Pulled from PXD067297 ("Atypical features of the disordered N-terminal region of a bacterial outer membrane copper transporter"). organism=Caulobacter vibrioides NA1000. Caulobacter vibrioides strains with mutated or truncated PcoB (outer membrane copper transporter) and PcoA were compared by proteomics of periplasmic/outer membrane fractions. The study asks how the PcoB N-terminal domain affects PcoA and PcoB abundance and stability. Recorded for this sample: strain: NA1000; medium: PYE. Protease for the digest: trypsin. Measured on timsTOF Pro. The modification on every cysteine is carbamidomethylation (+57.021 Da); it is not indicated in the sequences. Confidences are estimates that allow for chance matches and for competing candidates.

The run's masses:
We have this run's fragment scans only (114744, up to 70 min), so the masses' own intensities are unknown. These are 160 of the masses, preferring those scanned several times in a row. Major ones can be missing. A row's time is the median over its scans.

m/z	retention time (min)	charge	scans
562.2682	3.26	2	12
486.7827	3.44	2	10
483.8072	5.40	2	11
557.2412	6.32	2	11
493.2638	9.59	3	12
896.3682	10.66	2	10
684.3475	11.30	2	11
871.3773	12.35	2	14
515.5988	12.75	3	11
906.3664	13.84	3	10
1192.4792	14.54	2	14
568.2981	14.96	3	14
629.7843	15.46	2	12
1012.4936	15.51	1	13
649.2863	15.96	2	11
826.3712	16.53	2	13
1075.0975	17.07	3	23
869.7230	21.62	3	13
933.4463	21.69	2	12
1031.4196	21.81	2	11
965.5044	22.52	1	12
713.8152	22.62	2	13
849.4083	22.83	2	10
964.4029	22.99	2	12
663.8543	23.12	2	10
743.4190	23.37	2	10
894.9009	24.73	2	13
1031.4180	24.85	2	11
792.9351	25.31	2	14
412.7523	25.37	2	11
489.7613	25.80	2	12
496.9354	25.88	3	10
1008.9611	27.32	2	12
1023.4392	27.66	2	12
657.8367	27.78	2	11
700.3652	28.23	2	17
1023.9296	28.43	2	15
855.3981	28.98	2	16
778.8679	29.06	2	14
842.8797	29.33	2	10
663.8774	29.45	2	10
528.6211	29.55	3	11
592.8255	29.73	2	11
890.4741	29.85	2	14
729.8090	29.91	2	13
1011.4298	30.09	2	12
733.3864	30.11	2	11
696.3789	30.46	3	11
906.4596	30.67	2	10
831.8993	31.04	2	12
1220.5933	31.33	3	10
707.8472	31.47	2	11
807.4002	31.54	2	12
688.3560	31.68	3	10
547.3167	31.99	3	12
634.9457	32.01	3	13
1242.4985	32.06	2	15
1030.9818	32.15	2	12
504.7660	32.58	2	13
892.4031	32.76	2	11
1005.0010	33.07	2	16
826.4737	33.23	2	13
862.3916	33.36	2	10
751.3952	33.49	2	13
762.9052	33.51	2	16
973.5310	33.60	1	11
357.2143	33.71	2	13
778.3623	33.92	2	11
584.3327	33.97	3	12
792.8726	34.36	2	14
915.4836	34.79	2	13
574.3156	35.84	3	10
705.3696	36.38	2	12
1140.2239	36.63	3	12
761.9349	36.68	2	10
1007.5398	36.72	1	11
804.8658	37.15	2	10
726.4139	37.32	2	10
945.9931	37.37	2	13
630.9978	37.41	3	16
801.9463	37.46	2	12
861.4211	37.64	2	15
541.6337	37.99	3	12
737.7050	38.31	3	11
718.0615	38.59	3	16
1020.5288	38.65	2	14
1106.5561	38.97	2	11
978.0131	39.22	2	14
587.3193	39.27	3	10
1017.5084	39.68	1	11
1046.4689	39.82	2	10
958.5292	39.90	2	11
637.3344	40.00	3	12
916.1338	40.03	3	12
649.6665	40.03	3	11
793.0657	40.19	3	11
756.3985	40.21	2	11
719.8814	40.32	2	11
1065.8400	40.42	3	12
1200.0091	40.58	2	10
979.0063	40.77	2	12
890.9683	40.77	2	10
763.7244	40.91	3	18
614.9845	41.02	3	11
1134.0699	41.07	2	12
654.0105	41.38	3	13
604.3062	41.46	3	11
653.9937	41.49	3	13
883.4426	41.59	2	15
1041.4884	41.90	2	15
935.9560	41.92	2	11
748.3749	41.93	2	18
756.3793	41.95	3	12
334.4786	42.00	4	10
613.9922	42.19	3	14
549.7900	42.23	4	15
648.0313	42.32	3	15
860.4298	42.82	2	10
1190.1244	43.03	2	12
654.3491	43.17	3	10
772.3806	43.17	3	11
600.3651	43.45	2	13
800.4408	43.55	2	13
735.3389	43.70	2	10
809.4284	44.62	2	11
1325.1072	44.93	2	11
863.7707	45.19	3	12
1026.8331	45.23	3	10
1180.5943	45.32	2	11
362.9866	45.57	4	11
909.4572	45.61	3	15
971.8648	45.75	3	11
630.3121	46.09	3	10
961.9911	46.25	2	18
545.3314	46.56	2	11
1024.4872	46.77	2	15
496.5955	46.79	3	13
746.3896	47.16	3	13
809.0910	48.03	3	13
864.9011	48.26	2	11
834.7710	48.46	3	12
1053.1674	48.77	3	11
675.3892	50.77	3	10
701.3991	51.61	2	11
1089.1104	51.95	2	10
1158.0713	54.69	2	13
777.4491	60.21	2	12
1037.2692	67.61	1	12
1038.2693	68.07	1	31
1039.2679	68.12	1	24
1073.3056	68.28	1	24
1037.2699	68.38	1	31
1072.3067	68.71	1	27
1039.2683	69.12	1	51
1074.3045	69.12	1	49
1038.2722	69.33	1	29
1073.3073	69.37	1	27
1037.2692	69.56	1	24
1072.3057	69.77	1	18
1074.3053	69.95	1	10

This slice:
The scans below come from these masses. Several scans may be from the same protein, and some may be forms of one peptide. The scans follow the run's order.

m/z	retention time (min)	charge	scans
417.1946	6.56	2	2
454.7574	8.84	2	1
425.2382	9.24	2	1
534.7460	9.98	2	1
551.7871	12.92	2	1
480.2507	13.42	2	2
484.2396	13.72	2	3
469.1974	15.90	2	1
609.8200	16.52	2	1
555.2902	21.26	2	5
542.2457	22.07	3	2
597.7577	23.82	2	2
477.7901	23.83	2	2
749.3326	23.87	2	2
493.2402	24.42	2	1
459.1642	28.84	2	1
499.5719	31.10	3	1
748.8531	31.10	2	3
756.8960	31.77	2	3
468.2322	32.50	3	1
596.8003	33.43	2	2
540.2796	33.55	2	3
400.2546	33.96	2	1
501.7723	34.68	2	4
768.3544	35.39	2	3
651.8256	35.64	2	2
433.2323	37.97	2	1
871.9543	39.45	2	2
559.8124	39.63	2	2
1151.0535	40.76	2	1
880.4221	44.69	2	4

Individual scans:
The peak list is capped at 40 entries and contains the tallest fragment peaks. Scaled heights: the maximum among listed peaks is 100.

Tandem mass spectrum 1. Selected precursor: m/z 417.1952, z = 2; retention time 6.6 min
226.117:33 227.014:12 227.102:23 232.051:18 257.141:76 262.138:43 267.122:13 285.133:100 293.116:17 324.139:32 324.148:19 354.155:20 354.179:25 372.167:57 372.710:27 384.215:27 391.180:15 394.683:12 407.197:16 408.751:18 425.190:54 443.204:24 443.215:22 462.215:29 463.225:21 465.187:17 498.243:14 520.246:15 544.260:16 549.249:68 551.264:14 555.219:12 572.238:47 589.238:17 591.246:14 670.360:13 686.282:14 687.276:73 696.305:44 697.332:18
Putative peptide: HFSAEDK
Probability correct: 99%
Interpreted peaks: a2 at 257.141, y2 at 262.138, b2-H2O at 267.122, b2 at 285.133, b3-H2O at 354.155, b3 at 372.167, y3 at 391.180, b4-H2O at 425.190, b4 at 443.204, y4 at 462.215, y5 at 549.249, b5 at 572.238, b6 at 687.276, y6 at 696.305

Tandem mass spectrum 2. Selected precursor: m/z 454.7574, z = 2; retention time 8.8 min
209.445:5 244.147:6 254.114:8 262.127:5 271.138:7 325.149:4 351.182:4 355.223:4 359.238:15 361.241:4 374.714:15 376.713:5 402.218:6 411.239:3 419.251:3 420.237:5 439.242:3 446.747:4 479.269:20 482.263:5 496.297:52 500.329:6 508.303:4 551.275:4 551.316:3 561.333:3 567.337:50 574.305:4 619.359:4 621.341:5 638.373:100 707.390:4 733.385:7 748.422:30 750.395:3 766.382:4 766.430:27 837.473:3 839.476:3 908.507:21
Putative peptide: AAQAAHALR
Probability correct: 99%
Interpreted peaks: b3-NH3 at 254.114, b3 at 271.138, b4-NH3 at 325.149, y3 at 359.238, y4-NH3 at 479.269, y4 at 496.297, y5 at 567.337, y6-NH3 at 621.341, y6 at 638.373, y7 at 766.430, y8 at 837.473, precursor at 908.507

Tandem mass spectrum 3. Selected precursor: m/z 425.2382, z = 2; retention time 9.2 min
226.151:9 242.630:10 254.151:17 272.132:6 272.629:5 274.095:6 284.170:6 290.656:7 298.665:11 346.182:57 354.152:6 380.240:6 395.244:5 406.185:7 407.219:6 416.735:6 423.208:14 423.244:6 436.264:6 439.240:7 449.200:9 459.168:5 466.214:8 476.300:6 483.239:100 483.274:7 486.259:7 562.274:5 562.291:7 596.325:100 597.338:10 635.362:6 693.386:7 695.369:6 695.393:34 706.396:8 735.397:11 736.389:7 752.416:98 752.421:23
Putative peptide: PGVLHGNR
Probability correct: 99%
Interpreted peaks: b3 at 254.151, y2-NH3 at 272.132, y5 2+ at 298.665, y3 at 346.182, y4-NH3 at 466.214, y4 at 483.239, y5 at 596.325, y6 at 695.393, y7 at 752.416

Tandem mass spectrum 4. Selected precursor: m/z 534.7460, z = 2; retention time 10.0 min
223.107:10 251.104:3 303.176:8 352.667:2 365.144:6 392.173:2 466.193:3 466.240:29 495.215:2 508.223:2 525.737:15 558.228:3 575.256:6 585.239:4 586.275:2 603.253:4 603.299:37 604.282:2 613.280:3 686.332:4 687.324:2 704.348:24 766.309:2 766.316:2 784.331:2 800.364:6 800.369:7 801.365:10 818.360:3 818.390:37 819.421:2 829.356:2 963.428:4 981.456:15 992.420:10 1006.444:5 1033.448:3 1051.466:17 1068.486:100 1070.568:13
Putative peptide: SYNTHYAGR
Probability correct: 99%
Interpreted peaks: a2 at 223.107, b2 at 251.104, y3 at 303.176, b3 at 365.144, b4 at 466.193, y4 at 466.240, precursor-H2O 2+ at 525.737, a5 at 575.256, b5-H2O at 585.239, y5-NH3 at 586.275, b5 at 603.253, y5 at 603.299, y6-H2O at 686.332, y6-NH3 at 687.324, y6 at 704.348, b6 at 766.316, y7-NH3 at 801.365, y7 at 818.390, y8 at 981.456, precursor at 1068.486

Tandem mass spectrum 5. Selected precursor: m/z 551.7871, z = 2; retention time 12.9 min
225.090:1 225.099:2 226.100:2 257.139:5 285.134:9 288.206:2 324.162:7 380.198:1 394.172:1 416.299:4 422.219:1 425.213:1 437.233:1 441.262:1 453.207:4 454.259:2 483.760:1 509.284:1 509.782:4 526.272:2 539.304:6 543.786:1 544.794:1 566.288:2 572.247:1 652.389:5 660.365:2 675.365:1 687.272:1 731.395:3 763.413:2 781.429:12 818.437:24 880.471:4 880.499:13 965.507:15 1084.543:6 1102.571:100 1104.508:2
Relative to scan 1, the neutral mass is about 269.18 Da heavier. Shared peaks include that scan's b2, b5 and b6. Shifted by that mass: scan 1's y3 to 660.365 (y5 here), y4 to 731.395 (y6 here), y5 to 818.437 (y7 here), y6 to 965.507 (y8 here).
Putative peptide: HFSAEDKIR
Probability correct: 99%
Interpreted peaks: a2 at 257.139, b2 at 285.134, y2 at 288.206, y3 at 416.299, b5 at 572.247, y5 at 660.365, b6 at 687.272, y6 at 731.395, y7 at 818.437, y8 at 965.507, precursor at 1102.571

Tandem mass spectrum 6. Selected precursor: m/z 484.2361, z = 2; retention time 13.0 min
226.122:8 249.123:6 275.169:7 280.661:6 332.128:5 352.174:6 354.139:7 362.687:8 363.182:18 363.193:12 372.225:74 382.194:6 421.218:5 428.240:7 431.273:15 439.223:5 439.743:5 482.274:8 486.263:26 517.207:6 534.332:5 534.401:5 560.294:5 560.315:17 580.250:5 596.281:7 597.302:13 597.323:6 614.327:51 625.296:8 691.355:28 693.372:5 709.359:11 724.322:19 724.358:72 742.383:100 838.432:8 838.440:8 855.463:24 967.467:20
Putative peptide: EFMEAGKR
Probability correct: 90%
Interpreted peaks: a2 at 249.123, y5 2+ at 280.661, y4 at 431.273, y5 at 560.315, y6 at 691.355, precursor at 967.467

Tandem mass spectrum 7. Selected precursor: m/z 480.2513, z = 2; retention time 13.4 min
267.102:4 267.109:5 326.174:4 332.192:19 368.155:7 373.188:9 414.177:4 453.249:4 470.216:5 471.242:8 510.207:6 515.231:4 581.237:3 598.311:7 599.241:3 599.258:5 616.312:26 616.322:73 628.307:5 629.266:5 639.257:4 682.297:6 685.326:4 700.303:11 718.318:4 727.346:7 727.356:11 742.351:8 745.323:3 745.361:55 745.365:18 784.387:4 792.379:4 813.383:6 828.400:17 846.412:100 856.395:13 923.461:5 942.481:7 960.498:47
Putative peptide: LTEHFGGAK
Probability correct: 99%
Interpreted peaks: int. EH at 267.109, b3-H2O at 326.174, y4 at 332.192, int. TEH at 368.155, y7 2+ at 373.188, int. EHF at 414.177, precursor-H2O 2+ at 471.242, y6 at 616.322, b5 at 628.307, b6 at 685.326, y7-H2O at 727.356, b7 at 742.351, y7 at 745.365, b8 at 813.383, y8-H2O at 828.400, y8 at 846.412

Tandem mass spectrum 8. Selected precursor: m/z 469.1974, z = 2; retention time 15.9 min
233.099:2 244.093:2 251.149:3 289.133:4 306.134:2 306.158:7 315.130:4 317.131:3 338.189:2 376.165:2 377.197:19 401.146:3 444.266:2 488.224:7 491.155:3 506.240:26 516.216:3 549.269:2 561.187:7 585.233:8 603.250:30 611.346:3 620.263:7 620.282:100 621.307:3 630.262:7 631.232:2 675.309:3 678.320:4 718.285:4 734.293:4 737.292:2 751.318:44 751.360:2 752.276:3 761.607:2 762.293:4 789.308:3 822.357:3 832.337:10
Putative peptide: DAMNEAMR
Probability correct: 99%
Interpreted peaks: int. NE at 244.093, y2-NH3 at 289.133, y2 at 306.158, int. NEA at 315.130, y6 2+ at 376.165, y3 at 377.197, y4-H2O at 488.224, y4 at 506.240, b5 at 561.187, y5-NH3 at 603.250, y5 at 620.282, y6-NH3 at 734.293, y6 at 751.318, y7 at 822.357

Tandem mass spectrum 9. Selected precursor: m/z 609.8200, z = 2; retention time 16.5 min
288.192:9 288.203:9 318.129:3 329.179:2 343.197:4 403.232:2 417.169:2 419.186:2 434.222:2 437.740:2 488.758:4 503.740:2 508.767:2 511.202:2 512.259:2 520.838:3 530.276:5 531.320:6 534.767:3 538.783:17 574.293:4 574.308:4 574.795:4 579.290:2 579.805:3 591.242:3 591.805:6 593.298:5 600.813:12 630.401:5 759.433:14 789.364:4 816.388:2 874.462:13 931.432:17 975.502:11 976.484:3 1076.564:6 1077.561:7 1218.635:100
Putative peptide: AATTDEVKDLR
Probability correct: 99%
Interpreted peaks: y2 at 288.203, int. TTD at 318.129, int. VKD at 343.197, y3 at 403.232, y7 2+ at 437.740, y9-NH3 2+ at 530.276, y4 at 531.320, y9 2+ at 538.783, y10 2+ at 574.308, precursor-H2O 2+ at 600.813, y5 at 630.401, y6 at 759.433, y7 at 874.462, b9 at 931.432, y8 at 975.502, y9 at 1076.564, y9 iso1 at 1077.561, precursor at 1218.635

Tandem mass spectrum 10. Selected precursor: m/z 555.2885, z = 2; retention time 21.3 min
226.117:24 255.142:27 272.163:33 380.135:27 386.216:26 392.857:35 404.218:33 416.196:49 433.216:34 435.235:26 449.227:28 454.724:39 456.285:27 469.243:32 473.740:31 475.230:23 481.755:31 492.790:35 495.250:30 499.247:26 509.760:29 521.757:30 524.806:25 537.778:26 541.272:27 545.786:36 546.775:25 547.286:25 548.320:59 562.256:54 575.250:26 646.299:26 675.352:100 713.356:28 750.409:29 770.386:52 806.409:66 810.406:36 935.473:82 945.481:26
Putative peptide: FREEIYPR
Probability correct: 99%
Interpreted peaks: y2-NH3 at 255.142, b3-NH3 at 416.196, b3 at 433.216, y3 at 435.235, y7 2+ at 481.755, precursor-NH3 2+ at 546.775, y4 at 548.320, b4 at 562.256, b5 at 675.352, y6 at 806.409, b7 at 935.473, y7-NH3 at 945.481

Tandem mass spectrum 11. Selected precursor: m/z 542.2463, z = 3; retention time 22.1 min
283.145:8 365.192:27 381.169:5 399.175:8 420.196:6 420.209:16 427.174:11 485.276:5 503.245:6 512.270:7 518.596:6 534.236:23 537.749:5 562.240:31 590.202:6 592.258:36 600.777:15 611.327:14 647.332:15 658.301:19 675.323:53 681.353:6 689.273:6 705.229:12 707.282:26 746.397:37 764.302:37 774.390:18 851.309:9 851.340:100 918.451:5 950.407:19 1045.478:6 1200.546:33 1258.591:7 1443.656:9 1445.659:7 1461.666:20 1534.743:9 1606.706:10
Putative peptide: YFNHLVSGDGDSADK
Probability correct: 99%
Interpreted peaks: a2 at 283.145, int. NHL at 365.192, int. FNH at 399.175, y4 at 420.209, b4 at 562.240, y6 at 592.258, y12 2+ at 600.777, a5 at 647.332, b5-NH3 at 658.301, b5 at 675.323, y7-H2O at 689.273, y7 at 707.282, a6 at 746.397, y8 at 764.302, b6 at 774.390, y9 at 851.340, b8 at 918.451, y10 at 950.407, y11-H2O at 1045.478, y12 at 1200.546, y14-H2O at 1443.656, y14 at 1461.666

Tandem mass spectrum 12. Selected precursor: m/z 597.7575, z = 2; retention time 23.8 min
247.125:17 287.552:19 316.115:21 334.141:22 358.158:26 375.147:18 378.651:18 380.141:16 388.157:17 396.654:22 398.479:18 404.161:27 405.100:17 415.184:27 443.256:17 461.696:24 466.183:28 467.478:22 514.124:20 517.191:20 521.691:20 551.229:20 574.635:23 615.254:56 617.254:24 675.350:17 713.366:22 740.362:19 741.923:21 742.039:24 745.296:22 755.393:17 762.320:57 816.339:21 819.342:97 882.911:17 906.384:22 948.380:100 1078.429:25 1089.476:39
Putative peptide: KCDPNFGEEV
Probability correct: 99%
Interpreted peaks: y2 at 247.125, int. GEE at 316.115, y3-H2O at 358.158, b3 at 404.161, y4-H2O at 415.184, b8-NH3 2+ at 466.183, b5 at 615.254, b6-NH3 at 745.296, b6 at 762.320, b7 at 819.342, y8 at 906.384, b8 at 948.380

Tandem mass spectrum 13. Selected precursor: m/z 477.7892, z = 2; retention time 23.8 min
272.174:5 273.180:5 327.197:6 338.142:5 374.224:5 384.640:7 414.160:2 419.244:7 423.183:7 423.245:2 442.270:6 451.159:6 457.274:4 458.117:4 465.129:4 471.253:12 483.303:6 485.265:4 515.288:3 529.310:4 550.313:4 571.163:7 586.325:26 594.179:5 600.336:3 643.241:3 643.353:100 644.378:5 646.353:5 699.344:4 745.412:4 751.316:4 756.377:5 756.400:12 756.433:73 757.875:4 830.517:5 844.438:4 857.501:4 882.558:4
Putative peptide: VVIGGSAVPR
Probability correct: 99%
Interpreted peaks: y2 at 272.174, y9-H2O 2+ at 419.244, y4 at 442.270, y5 at 529.310, y6 at 586.325, y7 at 643.353, y8 at 756.433

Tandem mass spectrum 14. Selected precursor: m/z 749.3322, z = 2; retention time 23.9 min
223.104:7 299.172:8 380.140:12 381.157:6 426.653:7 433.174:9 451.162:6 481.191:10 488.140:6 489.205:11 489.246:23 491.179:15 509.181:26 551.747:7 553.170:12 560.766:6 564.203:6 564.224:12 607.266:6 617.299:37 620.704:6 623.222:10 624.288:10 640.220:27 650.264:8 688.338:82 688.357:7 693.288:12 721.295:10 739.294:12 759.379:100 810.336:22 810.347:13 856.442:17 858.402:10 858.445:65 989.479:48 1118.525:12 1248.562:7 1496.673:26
Putative peptide: none found

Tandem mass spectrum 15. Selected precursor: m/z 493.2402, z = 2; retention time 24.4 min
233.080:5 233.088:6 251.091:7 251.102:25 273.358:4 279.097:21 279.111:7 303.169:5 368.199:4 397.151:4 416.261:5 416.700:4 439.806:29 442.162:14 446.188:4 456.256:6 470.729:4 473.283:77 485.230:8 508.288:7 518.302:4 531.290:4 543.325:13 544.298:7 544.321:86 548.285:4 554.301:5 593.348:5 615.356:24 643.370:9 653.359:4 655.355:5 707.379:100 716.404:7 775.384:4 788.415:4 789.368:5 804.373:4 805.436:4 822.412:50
Putative peptide: YDYAGLAGR
Probability correct: 99%
Interpreted peaks: a2 at 251.102, b2 at 279.097, y4 at 416.261, b3 at 442.162, y5-NH3 at 456.256, y5 at 473.283, y6 at 544.321, y7 at 707.379, y8 at 822.412

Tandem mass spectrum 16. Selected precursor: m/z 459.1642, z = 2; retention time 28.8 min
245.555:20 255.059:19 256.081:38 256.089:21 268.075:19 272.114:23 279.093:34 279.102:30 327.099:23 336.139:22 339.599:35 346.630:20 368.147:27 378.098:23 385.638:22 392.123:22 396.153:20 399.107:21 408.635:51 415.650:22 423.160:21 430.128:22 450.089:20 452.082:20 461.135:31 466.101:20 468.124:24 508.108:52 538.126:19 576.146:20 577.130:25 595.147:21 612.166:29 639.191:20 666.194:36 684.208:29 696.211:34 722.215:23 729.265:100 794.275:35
Putative peptide: none found

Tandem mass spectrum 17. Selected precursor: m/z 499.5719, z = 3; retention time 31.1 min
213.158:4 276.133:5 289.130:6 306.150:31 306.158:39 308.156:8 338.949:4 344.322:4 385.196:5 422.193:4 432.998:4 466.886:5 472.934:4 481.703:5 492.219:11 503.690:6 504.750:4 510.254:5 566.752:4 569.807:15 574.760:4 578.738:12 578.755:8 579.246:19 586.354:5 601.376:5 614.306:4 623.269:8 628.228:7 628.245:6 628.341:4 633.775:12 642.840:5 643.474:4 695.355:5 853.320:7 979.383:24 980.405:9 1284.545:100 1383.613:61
Putative peptide: LVQFDRDMADMR
Probability correct: 99%
Interpreted peaks: b2 at 213.158, int. QF at 276.133, y2-NH3 at 289.130, y2 at 306.158, y4 at 492.219, y9 2+ at 578.755, y5 at 623.269, y10-H2O 2+ at 633.775, y10 at 1284.545, y11 at 1383.613

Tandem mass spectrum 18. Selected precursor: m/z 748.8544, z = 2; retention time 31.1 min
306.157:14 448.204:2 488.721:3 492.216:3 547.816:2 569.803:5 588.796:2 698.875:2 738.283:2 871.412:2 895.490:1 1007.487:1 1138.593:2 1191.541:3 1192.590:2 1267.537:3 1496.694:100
Putative peptide: LVQFDRDMADMR
Probability correct: 90%
Interpreted peaks: y2 at 306.157, y4 at 492.216, y6 at 738.283, b10 at 1191.541, y10-NH3 at 1267.537, precursor at 1496.694

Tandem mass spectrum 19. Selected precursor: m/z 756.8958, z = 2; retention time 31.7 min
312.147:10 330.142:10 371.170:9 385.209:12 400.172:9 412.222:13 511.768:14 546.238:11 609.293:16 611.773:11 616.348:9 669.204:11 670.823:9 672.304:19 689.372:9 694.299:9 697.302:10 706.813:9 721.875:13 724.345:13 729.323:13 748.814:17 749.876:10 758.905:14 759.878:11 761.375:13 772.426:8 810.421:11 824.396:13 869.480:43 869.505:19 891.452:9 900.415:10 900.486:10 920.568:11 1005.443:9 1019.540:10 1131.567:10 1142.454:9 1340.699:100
Putative peptide: ATPLCTPEVAQAVR
Probability correct: 60%
Interpreted peaks: y7 at 772.426, y8 at 869.480, y12 at 1340.699

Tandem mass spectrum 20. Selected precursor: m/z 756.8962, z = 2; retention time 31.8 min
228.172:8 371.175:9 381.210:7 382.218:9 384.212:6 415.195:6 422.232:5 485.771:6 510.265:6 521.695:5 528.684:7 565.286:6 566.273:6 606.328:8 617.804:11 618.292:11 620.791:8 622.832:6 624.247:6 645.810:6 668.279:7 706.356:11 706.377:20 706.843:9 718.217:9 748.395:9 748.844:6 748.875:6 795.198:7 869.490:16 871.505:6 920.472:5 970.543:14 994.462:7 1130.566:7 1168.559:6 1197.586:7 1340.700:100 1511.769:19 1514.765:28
Putative peptide: ATPLCTPEVAQAVR
Probability correct: 90%
Interpreted peaks: int. PLC at 371.175, y9 2+ at 485.771, precursor-NH3 2+ at 748.395, y8 at 869.490, y9 at 970.543, y10 at 1130.566, b11 at 1168.559, y12 at 1340.700

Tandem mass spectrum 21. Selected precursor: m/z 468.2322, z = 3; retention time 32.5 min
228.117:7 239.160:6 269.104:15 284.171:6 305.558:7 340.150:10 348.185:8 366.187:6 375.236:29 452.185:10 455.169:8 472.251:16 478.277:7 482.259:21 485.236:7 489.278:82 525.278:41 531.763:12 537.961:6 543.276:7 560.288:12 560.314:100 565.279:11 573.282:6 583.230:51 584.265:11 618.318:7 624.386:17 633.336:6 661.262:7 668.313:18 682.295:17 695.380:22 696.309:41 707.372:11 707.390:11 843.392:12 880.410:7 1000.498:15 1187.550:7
Putative peptide: MHAGADLFANVTR
Probability correct: 99%
Interpreted peaks: b2 at 269.104, b3 at 340.150, y3 at 375.236, y4-NH3 at 472.251, y4 at 489.278, y5 at 560.314, b6 at 583.230, b7 at 696.309, y6 at 707.390, b8 at 843.392

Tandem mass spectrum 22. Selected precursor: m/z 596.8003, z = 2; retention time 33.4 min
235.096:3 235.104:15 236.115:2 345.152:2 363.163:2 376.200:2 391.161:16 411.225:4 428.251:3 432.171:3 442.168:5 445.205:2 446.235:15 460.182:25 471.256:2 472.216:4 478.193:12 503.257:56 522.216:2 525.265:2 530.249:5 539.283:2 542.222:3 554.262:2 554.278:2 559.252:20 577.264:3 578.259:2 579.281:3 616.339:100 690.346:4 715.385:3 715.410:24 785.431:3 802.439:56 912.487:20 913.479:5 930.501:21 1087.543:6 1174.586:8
Putative peptide: DFQSVIGAEAR
Probability correct: 99%
Interpreted peaks: a2 at 235.104, a3 at 363.163, b3 at 391.161, int. QSVI at 428.251, y4 at 446.235, b4-H2O at 460.182, b4 at 478.193, y5 at 503.257, y10 2+ at 539.283, b5-H2O at 559.252, b5 at 577.264, y6 at 616.339, b6 at 690.346, y7 at 715.410, y8 at 802.439, y9-H2O at 912.487, y9-NH3 at 913.479, y9 at 930.501

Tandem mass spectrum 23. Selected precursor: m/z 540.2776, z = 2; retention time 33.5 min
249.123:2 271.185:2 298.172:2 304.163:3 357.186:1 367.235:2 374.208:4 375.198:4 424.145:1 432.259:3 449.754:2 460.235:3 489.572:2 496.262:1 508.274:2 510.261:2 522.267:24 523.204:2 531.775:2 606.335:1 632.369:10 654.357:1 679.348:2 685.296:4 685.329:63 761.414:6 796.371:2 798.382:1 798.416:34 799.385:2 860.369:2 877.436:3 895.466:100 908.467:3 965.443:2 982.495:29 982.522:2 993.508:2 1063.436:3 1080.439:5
Putative peptide: PSPLYFAER
Probability correct: 99%
Interpreted peaks: y2 at 304.163, y3-H2O at 357.186, int. PLY at 374.208, y3 at 375.198, y4 at 522.267, y5 at 685.329, y6 at 798.416, y7 at 895.466, y8 at 982.495

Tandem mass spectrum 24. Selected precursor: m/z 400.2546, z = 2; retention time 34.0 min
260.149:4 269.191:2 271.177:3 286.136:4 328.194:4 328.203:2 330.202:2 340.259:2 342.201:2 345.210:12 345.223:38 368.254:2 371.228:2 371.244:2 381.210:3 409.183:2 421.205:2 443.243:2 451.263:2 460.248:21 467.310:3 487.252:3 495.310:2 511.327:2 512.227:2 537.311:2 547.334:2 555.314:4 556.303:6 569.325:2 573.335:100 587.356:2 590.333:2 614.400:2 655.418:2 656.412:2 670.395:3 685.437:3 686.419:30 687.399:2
Putative peptide: IILDGLR
Probability correct: 95%
Interpreted peaks: y2-NH3 at 271.177, y3-NH3 at 328.194, b3 at 340.259, int. ILD at 342.201, y3 at 345.223, y4 at 460.248, y5-NH3 at 556.303, y5 at 573.335, y6 at 686.419

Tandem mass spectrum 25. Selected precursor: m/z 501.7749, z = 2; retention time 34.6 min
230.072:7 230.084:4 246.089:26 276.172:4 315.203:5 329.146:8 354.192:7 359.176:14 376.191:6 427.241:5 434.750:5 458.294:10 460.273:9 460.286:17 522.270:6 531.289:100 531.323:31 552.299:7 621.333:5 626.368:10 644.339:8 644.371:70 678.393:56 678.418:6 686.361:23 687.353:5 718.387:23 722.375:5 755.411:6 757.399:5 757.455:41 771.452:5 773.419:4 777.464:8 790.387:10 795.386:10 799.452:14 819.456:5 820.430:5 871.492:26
Putative peptide: MNLLGAEVR
Probability correct: 98%
Interpreted peaks: b2 at 246.089, b3 at 359.176, y8-H2O 2+ at 427.241, y5 at 531.289, y6-H2O at 626.368, y6 at 644.371, y7 at 757.455, y8 at 871.492

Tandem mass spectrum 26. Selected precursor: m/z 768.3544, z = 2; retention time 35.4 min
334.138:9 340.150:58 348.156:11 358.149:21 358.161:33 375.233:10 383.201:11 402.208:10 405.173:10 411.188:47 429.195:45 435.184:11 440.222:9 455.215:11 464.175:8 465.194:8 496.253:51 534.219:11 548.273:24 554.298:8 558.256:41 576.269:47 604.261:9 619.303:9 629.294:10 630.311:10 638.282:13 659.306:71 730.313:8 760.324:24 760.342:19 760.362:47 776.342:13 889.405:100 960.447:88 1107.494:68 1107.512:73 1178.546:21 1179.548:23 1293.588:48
Putative peptide: EIDAFAETYGYTR
Probability correct: 99%
Interpreted peaks: int. DAF at 334.138, b3-H2O at 340.150, int. FAE at 348.156, b3 at 358.161, b4-H2O at 411.188, b4 at 429.195, y4 at 496.253, a5 at 548.273, b5-H2O at 558.256, b5 at 576.269, b6-H2O at 629.294, y11-H2O 2+ at 638.282, y5 at 659.306, y6 at 760.362, b7 at 776.342, y7 at 889.405, y8 at 960.447, y9 at 1107.512, y10 at 1178.546, y10 iso1 at 1179.548, y11 at 1293.588

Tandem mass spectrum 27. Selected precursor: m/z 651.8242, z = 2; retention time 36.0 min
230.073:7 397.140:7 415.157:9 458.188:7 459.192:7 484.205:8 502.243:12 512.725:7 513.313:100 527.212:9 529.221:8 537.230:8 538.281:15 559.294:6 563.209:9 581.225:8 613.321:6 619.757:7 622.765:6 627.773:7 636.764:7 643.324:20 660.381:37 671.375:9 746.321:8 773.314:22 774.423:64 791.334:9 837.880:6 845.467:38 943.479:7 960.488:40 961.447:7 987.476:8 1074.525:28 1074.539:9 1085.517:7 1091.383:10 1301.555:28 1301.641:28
Putative peptide: DLNDANFPQLR
Probability correct: 99%
Interpreted peaks: int. NDAN at 415.157, b4 at 458.188, y4 at 513.313, b5 at 529.221, y5 at 660.381, b7-NH3 at 773.314, y6 at 774.423, y7 at 845.467, y8 at 960.488, y9 at 1074.539

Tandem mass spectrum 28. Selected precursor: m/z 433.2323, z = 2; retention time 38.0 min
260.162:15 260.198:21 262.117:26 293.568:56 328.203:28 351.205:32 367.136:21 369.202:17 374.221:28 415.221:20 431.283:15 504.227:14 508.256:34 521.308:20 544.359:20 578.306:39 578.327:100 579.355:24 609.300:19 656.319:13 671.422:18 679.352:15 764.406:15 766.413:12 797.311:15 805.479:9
Putative peptide: TWGGLFGK
Probability correct: 99%
Interpreted peaks: y3 at 351.205, y5 at 521.308, y6 at 578.327, y7 at 764.406

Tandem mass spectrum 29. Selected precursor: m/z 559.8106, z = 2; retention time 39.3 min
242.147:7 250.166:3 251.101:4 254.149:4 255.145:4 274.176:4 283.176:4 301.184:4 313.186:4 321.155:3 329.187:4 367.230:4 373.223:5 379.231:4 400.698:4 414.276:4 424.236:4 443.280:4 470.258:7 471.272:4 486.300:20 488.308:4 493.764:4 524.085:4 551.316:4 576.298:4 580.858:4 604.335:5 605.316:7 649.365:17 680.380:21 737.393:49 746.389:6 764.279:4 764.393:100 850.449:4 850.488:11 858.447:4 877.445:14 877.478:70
Putative peptide: AAVLDYLTPR
Probability correct: 99%
Interpreted peaks: b3 at 242.147, y2-NH3 at 255.145, y3 at 373.223, b5 at 470.258, y4 at 486.300, y5 at 649.365, y6-H2O at 746.389, y6 at 764.393, y7 at 877.478

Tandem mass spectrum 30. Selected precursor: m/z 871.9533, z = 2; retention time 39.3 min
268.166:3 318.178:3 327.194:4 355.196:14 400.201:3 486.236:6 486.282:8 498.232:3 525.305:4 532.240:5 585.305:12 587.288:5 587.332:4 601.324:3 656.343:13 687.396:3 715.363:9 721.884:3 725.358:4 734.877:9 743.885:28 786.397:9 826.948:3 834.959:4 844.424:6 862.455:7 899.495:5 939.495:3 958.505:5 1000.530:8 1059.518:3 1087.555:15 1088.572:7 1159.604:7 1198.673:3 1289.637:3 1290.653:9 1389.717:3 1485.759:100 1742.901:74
Putative peptide: TGVPVMASTLANDPIEK
Probability correct: 99%
Interpreted peaks: b4 at 355.196, int. PVMAS at 486.236, b6 at 585.305, int. PVMAST at 587.288, y5 at 601.324, b7 at 656.343, y6 at 715.363, b8-H2O at 725.358, y14-NH3 2+ at 734.877, y7 at 786.397, b9 at 844.424, b10-H2O at 939.495, y9 at 1000.530, y10 at 1087.555, y12 at 1289.637, y14 at 1485.759, precursor at 1742.901

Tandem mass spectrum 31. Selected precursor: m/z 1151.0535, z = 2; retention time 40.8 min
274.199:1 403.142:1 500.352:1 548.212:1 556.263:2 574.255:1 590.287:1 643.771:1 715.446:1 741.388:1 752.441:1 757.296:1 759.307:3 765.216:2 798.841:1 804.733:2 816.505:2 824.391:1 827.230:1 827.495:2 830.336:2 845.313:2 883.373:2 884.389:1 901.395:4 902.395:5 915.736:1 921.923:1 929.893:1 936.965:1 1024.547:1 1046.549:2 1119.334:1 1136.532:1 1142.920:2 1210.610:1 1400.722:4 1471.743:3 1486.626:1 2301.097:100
Putative peptide: VETEDGQAAPWDGETSGALLVR
Probability correct: 90%
Interpreted peaks: y4 at 500.352, y7 at 715.446, b7 at 759.307, y8 at 816.505, b8 at 830.336, b9-H2O at 883.373, b9 at 901.395, y13 at 1400.722, y14 at 1471.743, precursor at 2301.097

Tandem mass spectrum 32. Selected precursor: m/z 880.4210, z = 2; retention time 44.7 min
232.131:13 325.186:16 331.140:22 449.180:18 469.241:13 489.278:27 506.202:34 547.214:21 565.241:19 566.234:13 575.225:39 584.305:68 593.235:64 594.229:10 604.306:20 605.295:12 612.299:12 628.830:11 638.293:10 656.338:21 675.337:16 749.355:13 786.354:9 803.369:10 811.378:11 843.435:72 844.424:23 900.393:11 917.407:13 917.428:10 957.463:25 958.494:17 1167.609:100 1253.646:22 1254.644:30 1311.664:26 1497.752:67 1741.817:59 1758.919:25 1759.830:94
Putative peptide: DFWGSPLNPAADSAVGR
Probability correct: 99%
Interpreted peaks: int. PLN at 325.186, int. WGS at 331.140, b3 at 449.180, y5 at 489.278, b4 at 506.202, a5 at 565.241, b5-H2O at 575.225, y12 2+ at 584.305, b5 at 593.235, y6 at 604.306, y14 2+ at 656.338, y7 at 675.337, b7 at 803.369, y9 at 843.435, b8-NH3 at 900.393, b8 at 917.407, y10 at 957.463, y12 at 1167.609, y13 at 1254.644, y14 at 1311.664, y15 at 1497.752, precursor at 1759.830

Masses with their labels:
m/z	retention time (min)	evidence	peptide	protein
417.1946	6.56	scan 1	HFSAEDK	Transposase (A0A0H3C6B3)
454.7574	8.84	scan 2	AAQAAHALR	Long-chain-fatty-acid--CoA ligase (A0A0H3C3Z8)
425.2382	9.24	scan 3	PGVLHGNR	trpB
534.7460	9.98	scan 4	SYNTHYAGR	trpB
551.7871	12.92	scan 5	HFSAEDKIR	Transposase (A0A0H3C6B3)
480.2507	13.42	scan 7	LTEHFGGAK	trpB
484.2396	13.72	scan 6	EFMEAGKR	Transposase (A0A0H3C6B3)
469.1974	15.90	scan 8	DAMNEAMR	trpB
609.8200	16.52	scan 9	AATTDEVKDLR	Transposase (A0A0H3C6B3)
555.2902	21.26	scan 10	FREEIYPR	Poly(3-hydroxyalkanoate) depolymerase (A0A0H3C4T8)
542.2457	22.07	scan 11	YFNHLVSGDGDSADK	Poly(3-hydroxyalkanoate) depolymerase (A0A0H3C4T8)
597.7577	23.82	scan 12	KCDPNFGEEV	Poly(3-hydroxyalkanoate) depolymerase (A0A0H3C4T8)
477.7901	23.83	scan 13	VVIGGSAVPR	Long-chain-fatty-acid--CoA ligase (A0A0H3C3Z8)
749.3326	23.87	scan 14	unknown	-
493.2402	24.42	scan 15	YDYAGLAGR	Long-chain-fatty-acid--CoA ligase (A0A0H3C3Z8)
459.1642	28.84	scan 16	unknown	-
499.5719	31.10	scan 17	LVQFDRDMADMR	Poly(3-hydroxyalkanoate) depolymerase (A0A0H3C4T8)
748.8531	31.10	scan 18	LVQFDRDMADMR	Poly(3-hydroxyalkanoate) depolymerase (A0A0H3C4T8)
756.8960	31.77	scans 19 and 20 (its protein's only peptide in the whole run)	ATPLCTPEVAQAVR	PBP2-family ligand-binding transcriptional regulator (A0A0H3CB49) (rests on one peptide)
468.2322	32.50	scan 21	MHAGADLFANVTR	Poly(3-hydroxyalkanoate) depolymerase (A0A0H3C4T8)
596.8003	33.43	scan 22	DFQSVIGAEAR	trpB
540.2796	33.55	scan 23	PSPLYFAER	trpB
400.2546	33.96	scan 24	IILDGLR	Transposase (A0A0H3C6B3)
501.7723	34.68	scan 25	MNLLGAEVR	trpB
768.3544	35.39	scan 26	EIDAFAETYGYTR	HicB-family RNA-binding protein (A0A0H3CB85)
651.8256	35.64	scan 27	DLNDANFPQLR	Lactate 2-monooxygenase (A0A0H3C9F1)
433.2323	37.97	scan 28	TWGGLFGK	Lactate 2-monooxygenase (A0A0H3C9F1)
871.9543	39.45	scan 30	TGVPVMASTLANDPIEK	Lactate 2-monooxygenase (A0A0H3C9F1)
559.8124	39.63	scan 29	AAVLDYLTPR	Long-chain-fatty-acid--CoA ligase (A0A0H3C3Z8)
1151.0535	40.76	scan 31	VETEDGQAAPWDGETSGALLVR	Long-chain-fatty-acid--CoA ligase (A0A0H3C3Z8)
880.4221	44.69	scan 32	DFWGSPLNPAADSAVGR	Poly(3-hydroxyalkanoate) depolymerase (A0A0H3C4T8)

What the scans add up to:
- Scans 1, 5, 6, 9 and 24: 5 peptides of Transposase (CCNA_00661, A0A0H3C6B3). These scans cover residues 46-61, 86-93 and 102-112 of its 144 residues.
- Scans 2, 13, 15, 29 and 31: 5 peptides of Long-chain-fatty-acid--CoA ligase (CCNA_00192, A0A0H3C3Z8). These scans cover residues 41-58, 299-308, 371-392 and 492-501 of its 539 residues.
- Scans 3, 4, 7, 8, 22, 23 and 25: 7 peptides of Tryptophan synthase beta chain (trpB, P12290). These scans cover residues 58-84, 161-169, 180-187, 215-225 and 288-295 of its 406 residues.
- Scans 10, 11, 12, 17, 18, 21 and 32: 6 peptides of Poly(3-hydroxyalkanoate) depolymerase (CCNA_00250, A0A0H3C4T8). These scans cover residues 25-41, 43-55, 89-100, 279-293, 397-404 and 411-420 of its 420 residues.
- Scans 27, 28 and 30: 3 peptides of Lactate 2-monooxygenase (CCNA_01462, A0A0H3C9F1). These scans cover residues 122-138, 191-201 and 232-239 of its 391 residues.